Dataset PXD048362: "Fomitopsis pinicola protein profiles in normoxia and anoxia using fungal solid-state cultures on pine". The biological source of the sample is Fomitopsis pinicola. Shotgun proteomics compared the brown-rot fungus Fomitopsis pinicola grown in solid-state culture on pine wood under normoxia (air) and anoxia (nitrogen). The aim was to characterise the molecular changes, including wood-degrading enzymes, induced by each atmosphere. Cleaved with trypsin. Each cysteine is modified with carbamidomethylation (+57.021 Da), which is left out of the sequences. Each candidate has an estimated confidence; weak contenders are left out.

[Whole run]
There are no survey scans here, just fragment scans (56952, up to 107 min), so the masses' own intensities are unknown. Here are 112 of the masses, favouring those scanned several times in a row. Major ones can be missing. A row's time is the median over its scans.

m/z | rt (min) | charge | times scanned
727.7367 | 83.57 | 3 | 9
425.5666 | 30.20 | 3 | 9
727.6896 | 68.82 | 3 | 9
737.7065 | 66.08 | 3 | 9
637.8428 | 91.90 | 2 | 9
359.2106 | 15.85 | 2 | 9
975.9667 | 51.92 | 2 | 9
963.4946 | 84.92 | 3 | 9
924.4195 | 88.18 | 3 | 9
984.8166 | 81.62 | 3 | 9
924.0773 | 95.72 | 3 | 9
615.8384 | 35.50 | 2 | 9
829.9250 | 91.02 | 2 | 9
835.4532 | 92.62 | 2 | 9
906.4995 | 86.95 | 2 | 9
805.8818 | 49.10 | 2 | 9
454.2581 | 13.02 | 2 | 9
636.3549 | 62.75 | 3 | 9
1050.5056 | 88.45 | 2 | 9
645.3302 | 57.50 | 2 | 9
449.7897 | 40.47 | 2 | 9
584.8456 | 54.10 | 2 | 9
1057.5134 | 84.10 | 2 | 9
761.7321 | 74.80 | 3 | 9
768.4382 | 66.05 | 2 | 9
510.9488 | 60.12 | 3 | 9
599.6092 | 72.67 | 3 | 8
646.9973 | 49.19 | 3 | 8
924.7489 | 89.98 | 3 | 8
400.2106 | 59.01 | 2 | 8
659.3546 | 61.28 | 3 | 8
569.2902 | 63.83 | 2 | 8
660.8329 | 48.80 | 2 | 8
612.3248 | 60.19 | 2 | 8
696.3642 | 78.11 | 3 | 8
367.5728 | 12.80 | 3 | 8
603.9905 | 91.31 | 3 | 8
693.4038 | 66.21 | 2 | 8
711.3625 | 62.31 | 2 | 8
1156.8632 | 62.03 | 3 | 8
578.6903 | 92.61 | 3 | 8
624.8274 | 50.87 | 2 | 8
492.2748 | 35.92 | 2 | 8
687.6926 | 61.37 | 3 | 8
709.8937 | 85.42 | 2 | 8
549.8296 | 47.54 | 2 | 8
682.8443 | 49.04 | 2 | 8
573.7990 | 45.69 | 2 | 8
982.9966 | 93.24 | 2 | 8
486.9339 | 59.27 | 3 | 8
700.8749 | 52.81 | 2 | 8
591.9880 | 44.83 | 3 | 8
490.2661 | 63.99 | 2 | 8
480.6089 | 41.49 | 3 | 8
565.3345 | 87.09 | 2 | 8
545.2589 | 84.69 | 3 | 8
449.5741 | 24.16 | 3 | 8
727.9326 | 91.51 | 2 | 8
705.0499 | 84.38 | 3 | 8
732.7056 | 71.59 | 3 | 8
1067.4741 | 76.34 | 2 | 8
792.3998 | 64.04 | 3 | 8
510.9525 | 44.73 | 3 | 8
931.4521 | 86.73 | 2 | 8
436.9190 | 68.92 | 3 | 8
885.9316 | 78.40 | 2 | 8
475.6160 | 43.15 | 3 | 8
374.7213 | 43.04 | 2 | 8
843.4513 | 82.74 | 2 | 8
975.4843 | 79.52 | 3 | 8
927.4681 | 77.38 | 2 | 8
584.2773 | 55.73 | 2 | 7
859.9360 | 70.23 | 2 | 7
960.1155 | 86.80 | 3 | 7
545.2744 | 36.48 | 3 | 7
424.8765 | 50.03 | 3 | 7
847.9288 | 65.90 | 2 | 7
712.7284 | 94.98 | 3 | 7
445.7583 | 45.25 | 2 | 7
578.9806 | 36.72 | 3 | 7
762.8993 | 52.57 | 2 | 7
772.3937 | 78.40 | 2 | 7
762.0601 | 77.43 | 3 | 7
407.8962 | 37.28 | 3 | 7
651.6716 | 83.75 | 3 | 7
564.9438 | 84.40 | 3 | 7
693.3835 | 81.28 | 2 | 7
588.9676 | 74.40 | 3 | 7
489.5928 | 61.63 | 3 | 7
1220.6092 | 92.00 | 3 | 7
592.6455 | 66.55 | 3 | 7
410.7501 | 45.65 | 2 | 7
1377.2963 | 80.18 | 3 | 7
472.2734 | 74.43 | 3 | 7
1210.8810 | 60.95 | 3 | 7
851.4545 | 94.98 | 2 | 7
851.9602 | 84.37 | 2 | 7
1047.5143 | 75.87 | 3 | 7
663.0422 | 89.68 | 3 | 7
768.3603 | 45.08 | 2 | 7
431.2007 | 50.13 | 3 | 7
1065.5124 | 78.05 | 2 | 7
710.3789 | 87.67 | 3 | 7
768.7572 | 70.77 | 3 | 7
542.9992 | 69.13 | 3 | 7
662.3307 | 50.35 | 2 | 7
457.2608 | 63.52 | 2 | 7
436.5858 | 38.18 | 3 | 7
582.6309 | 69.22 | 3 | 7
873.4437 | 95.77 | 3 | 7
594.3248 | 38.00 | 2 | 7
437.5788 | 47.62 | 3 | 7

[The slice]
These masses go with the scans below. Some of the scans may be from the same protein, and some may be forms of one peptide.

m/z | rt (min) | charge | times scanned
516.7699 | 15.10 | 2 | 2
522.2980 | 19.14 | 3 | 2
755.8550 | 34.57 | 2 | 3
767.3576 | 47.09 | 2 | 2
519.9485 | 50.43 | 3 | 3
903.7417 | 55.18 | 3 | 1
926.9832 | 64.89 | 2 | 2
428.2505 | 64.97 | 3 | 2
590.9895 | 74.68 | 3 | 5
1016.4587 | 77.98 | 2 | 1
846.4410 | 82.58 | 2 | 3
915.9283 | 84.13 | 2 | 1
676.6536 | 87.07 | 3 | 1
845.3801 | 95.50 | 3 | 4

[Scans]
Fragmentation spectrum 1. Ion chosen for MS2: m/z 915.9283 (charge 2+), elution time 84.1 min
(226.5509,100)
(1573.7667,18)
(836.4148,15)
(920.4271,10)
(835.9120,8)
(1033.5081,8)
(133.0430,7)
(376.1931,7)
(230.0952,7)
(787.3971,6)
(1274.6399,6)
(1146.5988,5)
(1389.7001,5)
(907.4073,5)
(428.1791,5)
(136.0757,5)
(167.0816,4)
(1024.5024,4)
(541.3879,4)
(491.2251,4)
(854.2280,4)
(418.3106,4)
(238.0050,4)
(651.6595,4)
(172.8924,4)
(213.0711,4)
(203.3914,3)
Possible sequences:
1) CPPSDQLLNALMDNSR	99%
Identified fragments: a1 133.0430, a2 230.0952, y3 376.1931, internal PSDQ 428.1791, y4 491.2251, y14 2+ 787.3971, y15 2+ 835.9120, y15 2+ isotope 836.4148, precursor-NH3 2+ 907.4073, y8 920.4271, y9 1033.5081, y10 1146.5988, y11 1274.6399, y12 1389.7001, y14 1573.7667

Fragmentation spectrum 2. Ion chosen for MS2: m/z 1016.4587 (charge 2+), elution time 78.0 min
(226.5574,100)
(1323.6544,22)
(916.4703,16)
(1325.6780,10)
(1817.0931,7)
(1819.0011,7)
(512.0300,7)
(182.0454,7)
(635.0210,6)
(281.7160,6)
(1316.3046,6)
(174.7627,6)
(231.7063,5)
Possible sequences:
1) EGMNYNPYFPGNAISMAR	60%
2) none of these	40%
Identified fragments: y9 916.4703, y12 1323.6544

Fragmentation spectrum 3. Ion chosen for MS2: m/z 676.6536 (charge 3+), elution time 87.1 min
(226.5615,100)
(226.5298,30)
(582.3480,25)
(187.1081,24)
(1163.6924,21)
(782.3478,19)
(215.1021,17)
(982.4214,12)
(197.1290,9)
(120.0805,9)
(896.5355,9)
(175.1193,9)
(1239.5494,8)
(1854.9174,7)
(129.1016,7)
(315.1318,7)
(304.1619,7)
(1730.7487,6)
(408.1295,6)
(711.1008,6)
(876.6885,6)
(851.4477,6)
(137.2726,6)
Possible sequences:
1) DVVTFLNWAAEPEHDER	90%
Identified fragments: imm F 120.0805, y1 175.1193, a2 187.1081, b2 215.1021, y2 304.1619, y6 782.3478, y8 982.4214, y10 1239.5494

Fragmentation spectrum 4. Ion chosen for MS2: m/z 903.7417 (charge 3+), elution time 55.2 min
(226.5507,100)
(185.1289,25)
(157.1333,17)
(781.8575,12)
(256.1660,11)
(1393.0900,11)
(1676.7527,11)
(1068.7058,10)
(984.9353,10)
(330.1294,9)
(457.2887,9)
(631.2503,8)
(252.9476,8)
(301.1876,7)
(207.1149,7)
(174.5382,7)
Possible sequences:
1) ALAEEVEYQDGPDDQGEMFQRPGK	60%
2) none of these	40%
Identified fragments: a2 157.1333, b2 185.1289, b3 256.1660, y3 301.1876, internal AEE 330.1294, y4 457.2887

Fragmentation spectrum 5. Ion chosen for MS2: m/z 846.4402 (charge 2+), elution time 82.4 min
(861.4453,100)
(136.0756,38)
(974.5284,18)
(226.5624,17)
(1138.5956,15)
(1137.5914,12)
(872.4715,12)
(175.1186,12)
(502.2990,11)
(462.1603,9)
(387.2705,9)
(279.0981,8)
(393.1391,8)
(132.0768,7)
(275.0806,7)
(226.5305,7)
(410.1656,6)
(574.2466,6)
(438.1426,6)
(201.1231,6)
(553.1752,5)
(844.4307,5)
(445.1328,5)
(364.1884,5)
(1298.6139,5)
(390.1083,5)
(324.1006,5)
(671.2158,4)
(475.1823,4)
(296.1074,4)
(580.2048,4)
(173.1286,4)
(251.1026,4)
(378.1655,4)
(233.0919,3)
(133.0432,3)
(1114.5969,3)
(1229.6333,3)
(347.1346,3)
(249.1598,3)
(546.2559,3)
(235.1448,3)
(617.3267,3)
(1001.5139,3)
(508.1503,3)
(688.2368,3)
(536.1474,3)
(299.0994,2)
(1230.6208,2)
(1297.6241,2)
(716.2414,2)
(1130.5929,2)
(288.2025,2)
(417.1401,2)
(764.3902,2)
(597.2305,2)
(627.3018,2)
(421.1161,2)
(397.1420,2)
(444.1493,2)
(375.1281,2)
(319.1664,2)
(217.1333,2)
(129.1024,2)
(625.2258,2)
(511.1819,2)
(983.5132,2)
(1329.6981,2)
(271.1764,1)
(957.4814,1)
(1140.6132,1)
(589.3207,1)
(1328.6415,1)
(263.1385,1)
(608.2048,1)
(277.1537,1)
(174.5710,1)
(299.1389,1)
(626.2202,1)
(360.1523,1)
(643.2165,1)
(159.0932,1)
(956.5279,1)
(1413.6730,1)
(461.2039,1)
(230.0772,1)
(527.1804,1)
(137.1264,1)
Possible sequences:
1) SLYVDLEPSVIDDVK	99%
Identified fragments: y1-H2O 129.1024, imm Y 136.0756, a2 173.1286, b2 201.1231, b3 364.1884, y5 589.3207, y8 872.4715, y9 1001.5139, y10 1114.5969, y11 1229.6333
Apparently also in the isolation window: YDNCYIPFDDVIR (2+, m/z 845.38): y1 175.1186, b2 279.0981, y2 288.2025, y3 387.2705, b3 393.1391, y4 502.2990, y5 617.3267, y6 764.3902, y7 861.4453, y8 974.5284, y9 1137.5914, y10 1297.6241

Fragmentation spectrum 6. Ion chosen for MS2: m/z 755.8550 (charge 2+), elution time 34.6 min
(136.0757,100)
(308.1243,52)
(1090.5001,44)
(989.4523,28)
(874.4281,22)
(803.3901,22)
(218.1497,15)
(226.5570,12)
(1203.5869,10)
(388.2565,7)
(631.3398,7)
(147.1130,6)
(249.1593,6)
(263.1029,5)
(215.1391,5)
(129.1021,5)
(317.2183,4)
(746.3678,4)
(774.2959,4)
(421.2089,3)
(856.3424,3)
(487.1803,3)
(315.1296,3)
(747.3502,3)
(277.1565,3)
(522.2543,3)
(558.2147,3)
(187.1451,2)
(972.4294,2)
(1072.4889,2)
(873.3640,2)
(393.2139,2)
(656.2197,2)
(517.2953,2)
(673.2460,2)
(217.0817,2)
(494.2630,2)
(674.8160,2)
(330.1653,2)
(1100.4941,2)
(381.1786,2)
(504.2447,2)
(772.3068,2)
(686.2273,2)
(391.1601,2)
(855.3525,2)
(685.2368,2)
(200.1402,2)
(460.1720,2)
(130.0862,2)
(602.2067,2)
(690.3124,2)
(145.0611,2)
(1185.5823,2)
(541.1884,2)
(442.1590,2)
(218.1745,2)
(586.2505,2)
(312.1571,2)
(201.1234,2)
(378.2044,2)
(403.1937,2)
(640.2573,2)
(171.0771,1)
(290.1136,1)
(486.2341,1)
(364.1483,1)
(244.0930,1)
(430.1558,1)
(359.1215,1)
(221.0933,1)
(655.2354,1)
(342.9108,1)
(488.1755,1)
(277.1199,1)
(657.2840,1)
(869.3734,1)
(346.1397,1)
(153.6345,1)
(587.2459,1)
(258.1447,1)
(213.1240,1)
Possible sequences:
1) SGYLTDAGDNEAVAK	99%
Identified fragments: y1-H2O 129.1021, y1-NH3 130.0862, imm Y 136.0757, b2 145.0611, y1 147.1130, internal LT-CO 187.1451, y2-H2O 200.1402, y2-NH3 201.1234, internal LT 215.1391, internal TD 217.0817, y2 218.1497, internal GY 221.0933, internal NE 244.0930, internal YL-CO 249.1593, internal YL 277.1565, b3-H2O 290.1136, b3 308.1243, internal LTD-H2O 312.1571, internal NEA 315.1296, y3 317.2183, internal LTD 330.1653, internal DNE 359.1215, internal YLT 378.2044, y4 388.2565, a4 393.2139, b4-H2O 403.1937, b4 421.2089, internal DNEA 430.1558, a5 494.2630, b5-H2O 504.2447, y5 517.2953, b5 522.2543, y6 631.3398, y13-H2O 2+ 674.8160, b7-H2O 690.3124, y7 746.3678, y8 803.3901, y9 874.4281, y10-NH3 972.4294, y10 989.4523, y11-H2O 1072.4889, y11 1090.5001, y12-H2O 1185.5823, y12 1203.5869

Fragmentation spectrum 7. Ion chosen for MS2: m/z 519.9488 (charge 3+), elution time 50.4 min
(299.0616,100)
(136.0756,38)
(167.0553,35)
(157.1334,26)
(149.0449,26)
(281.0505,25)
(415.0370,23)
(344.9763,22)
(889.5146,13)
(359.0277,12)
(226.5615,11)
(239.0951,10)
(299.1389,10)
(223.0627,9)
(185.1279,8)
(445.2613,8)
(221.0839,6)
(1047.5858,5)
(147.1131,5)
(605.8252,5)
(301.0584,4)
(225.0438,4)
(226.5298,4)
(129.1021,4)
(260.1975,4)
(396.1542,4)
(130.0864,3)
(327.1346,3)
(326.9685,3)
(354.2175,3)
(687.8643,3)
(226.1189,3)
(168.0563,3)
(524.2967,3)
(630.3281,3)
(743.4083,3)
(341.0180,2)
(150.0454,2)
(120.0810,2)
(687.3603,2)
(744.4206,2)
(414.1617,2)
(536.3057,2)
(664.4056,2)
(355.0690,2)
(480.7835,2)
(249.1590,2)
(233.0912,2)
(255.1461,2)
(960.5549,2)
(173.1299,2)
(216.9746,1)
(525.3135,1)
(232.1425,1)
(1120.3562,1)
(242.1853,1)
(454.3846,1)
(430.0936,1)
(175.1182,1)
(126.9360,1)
Possible sequences:
1) ALYYSAPQKFEIK	99%
Identified fragments: imm F 120.0810, y1-H2O 129.1021, y1-NH3 130.0864, imm Y 136.0756, y1 147.1131, a2 157.1334, b2 185.1279, y2-H2O 242.1853, y2 260.1975, internal PQK 354.2175, y7 2+ 445.2613, y8 2+ 480.7835, y9 2+ 524.2967, y4 536.3057, y10 2+ 605.8252, internal PQKFE 630.3281, y5 664.4056, y11 2+ 687.3603, y11 2+ isotope 687.8643, internal PQKFEI 743.4083, y7 889.5146, y8 960.5549, y9 1047.5858

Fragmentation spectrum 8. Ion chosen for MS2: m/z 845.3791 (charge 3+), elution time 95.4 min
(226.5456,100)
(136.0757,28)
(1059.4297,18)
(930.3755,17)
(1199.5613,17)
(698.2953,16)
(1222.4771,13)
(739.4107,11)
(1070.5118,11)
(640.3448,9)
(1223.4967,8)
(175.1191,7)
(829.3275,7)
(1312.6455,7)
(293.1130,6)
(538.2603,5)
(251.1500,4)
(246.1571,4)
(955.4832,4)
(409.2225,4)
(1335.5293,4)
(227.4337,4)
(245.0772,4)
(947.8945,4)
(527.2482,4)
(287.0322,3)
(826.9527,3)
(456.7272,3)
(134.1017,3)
Possible sequences:
1) HIFELVTDDELYETMCEYAR	99%
Identified fragments: imm Y 136.0757, y1 175.1191, internal DE 245.0772, y2 246.1571, b2 251.1500, internal YE 293.1130, y3 409.2225, y4 538.2603, b5 640.3448, y5 698.2953, b6 739.4107, y6 829.3275, y7 930.3755, y15 2+ 947.8945, b8 955.4832, y8 1059.4297, b9 1070.5118, b10 1199.5613, y9 1222.4771, b11 1312.6455

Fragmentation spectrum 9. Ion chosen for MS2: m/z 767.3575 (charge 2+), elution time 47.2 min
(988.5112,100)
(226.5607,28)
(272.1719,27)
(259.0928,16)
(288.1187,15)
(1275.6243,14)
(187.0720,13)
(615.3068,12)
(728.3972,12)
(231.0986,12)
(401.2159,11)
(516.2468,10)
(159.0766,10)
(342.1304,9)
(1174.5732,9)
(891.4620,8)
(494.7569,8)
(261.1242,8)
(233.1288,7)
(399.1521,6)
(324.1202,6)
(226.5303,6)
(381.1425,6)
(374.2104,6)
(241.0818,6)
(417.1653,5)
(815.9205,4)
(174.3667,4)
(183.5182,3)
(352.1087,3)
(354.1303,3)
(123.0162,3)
Possible sequences:
1) EETGEPYLVDEPR	99%
Identified fragments: internal TG 159.0766, internal GE 187.0720, a2 231.0986, internal PY-CO 233.1288, b2-H2O 241.0818, b2 259.0928, internal PY 261.1242, y2 272.1719, internal ETG 288.1187, b3-H2O 342.1304, internal PYL 374.2104, b4-H2O 399.1521, y3 401.2159, b4 417.1653, y8 2+ 494.7569, y4 516.2468, y5 615.3068, y6 728.3972, y7 891.4620, y8 988.5112, y10 1174.5732, y11 1275.6243

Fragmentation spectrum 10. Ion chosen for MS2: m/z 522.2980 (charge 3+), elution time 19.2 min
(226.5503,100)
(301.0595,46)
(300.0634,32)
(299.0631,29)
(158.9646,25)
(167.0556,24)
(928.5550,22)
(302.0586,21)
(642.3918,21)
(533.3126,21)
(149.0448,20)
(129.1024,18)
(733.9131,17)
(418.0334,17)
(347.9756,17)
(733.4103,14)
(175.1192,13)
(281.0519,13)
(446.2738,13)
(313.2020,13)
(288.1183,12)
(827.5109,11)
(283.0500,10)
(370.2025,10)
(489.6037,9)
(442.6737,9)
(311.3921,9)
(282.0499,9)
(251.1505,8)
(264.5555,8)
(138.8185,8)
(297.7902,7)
Possible sequences:
1) VSEALHTGKPVIASR	99%
Identified fragments: y1 175.1192, y4 446.2738, y10 2+ 533.3126, y6 642.3918, y14 2+ 733.4103, y14 2+ isotope 733.9131, y8 827.5109, y9 928.5550

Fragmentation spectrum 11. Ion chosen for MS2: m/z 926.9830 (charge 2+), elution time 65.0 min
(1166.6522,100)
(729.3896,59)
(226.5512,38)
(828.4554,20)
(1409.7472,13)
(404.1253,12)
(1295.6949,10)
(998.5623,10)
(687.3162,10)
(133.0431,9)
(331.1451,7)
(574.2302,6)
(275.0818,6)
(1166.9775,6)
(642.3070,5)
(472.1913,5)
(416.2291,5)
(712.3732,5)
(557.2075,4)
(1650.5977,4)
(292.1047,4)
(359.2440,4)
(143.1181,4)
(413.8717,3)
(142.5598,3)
Possible sequences:
1) LGICNEPAAVVPGSELAR	90%
Identified fragments: imm C(cam) 133.0431, a2 143.1181, internal CN 275.0818, internal GIC 331.1451, y3 359.2440, internal CNE 404.1253, b6 687.3162, y7 729.3896, y8 828.4554, y10 998.5623, y12 1166.6522, y13 1295.6949, y14 1409.7472

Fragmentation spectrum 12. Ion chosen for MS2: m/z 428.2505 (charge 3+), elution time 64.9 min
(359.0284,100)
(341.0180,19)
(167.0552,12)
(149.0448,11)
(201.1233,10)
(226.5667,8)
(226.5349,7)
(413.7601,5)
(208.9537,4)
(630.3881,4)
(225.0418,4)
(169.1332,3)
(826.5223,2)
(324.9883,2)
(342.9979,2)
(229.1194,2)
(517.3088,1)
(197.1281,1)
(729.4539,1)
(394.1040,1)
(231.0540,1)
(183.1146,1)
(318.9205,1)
Possible sequences:
1) DLIDPVLDKVR	90%
Identified fragments: a2 201.1233, b2 229.1194, y7 2+ 413.7601, y4 517.3088, y5 630.3881, y6 729.4539, y7 826.5223

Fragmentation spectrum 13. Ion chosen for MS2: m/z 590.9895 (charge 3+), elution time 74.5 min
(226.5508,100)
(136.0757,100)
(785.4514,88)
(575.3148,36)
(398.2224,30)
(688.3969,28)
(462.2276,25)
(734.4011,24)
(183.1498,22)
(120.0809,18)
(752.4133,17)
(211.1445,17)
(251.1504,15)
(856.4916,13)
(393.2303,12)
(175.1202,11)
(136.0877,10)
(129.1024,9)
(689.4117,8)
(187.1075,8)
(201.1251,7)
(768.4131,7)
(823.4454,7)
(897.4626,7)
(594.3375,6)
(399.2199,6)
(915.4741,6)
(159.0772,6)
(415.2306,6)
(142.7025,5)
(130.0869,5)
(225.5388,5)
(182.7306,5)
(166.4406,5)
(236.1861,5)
Possible sequences:
1) IHFPVASYAPLLSAER	99%
Identified fragments: imm F 120.0809, imm Y 136.0757, internal AS 159.0772, y1 175.1202, internal PL-CO 183.1498, internal LS 201.1251, internal PL 211.1445, b2 251.1504, y7 2+ 393.2303, b3 398.2224, y4 462.2276, y5 575.3148, b5 594.3375, y6 688.3969, b14 2+ 734.4011, b7 752.4133, y7-NH3 768.4131, y7 785.4514, y8 856.4916, b8-H2O 897.4626, b8 915.4741

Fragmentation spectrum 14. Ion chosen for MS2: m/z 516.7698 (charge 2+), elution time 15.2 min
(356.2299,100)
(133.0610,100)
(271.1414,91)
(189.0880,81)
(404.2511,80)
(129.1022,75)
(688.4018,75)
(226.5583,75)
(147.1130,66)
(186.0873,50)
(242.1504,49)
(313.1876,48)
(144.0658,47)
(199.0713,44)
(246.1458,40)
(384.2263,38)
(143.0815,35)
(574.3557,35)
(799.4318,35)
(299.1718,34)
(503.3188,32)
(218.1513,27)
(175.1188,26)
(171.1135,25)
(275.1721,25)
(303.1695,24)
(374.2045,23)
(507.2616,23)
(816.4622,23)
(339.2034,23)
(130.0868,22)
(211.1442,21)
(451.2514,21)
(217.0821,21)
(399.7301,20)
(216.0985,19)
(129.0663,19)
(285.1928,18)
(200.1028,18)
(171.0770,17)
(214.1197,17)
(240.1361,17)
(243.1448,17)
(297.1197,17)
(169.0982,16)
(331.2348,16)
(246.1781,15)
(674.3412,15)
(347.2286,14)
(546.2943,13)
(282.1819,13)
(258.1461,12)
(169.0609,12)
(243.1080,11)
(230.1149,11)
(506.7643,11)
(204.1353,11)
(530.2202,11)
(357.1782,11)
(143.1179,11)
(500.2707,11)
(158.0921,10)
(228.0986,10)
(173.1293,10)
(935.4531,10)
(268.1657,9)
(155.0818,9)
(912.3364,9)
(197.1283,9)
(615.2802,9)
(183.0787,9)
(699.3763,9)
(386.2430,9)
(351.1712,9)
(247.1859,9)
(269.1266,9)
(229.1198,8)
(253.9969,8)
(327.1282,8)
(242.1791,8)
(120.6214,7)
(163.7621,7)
Possible sequences:
1) DTQNAVGTVK	99%
Identified fragments: y1-H2O 129.1022, y1-NH3 130.0868, y1 147.1130, a2 189.0880, b2-H2O 199.0713, b2 217.0821, internal VGT-H2O 240.1361, y2 246.1781, internal VGT 258.1461, b3-H2O 327.1282, y3 347.2286, y4-H2O 386.2430, y8-H2O 2+ 399.7301, y4 404.2511, y5 503.3188, b5 530.2202, y6 574.3557, y7 688.4018, y8-NH3 799.4318, y8 816.4622

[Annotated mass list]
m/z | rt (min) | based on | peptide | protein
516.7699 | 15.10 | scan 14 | DTQNAVGTVK | Tubulin alpha chain (S8FZN2)
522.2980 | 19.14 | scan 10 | VSEALHTGKPVIASR | Uncharacterized protein (S8FP49)
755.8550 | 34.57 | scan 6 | SGYLTDAGDNEAVAK | Uncharacterized protein (S8FP49)
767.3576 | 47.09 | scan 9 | EETGEPYLVDEPR | Uncharacterized protein (S8FP49)
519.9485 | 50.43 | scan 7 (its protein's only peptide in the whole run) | ALYYSAPQKFEIK | GroES-like protein (A0A165R9F4) (rests on one peptide)
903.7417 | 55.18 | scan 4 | ALAEEVEYQDGPDDQGEMFQRPGK (uncertain) | quinol--cytochrome-c reductase (S8ECF8), if the peptide is right
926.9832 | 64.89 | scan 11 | LGICNEPAAVVPGSELAR | Tubulin alpha chain (S8FZN2)
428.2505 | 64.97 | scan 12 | DLIDPVLDKVR | Tubulin alpha chain (S8FZN2)
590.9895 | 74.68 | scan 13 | IHFPVASYAPLLSAER | Tubulin alpha chain (S8FZN2)
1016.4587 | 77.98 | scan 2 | EGMNYNPYFPGNAISMAR (uncertain) | quinol--cytochrome-c reductase (S8ECF8), if the peptide is right
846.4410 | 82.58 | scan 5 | SLYVDLEPSVIDDVK | Tubulin alpha chain (S8FZN2)
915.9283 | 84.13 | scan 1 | CPPSDQLLNALMDNSR | Uncharacterized protein (S8FP49)
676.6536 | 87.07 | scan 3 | DVVTFLNWAAEPEHDER | quinol--cytochrome-c reductase (S8ECF8)
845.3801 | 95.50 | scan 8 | HIFELVTDDELYETMCEYAR | Uncharacterized protein (S8FP49)

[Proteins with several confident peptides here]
- Scans 1, 6, 8, 9 and 10: 5 peptides of Uncharacterized protein (FOMPIDRAFT_161733, S8FP49, Fomitopsis schrenkii). These scans cover residues 576-591, 606-620, 633-667 and 710-722 of its 732 residues.
- Scans 5, 11, 12, 13 and 14: 5 peptides of Tubulin alpha chain (FOMPIDRAFT_1022222, S8FZN2, Fomitopsis schrenkii). These scans cover residues 62-76, 110-120, 262-277, 324-333 and 350-367 of its 446 residues.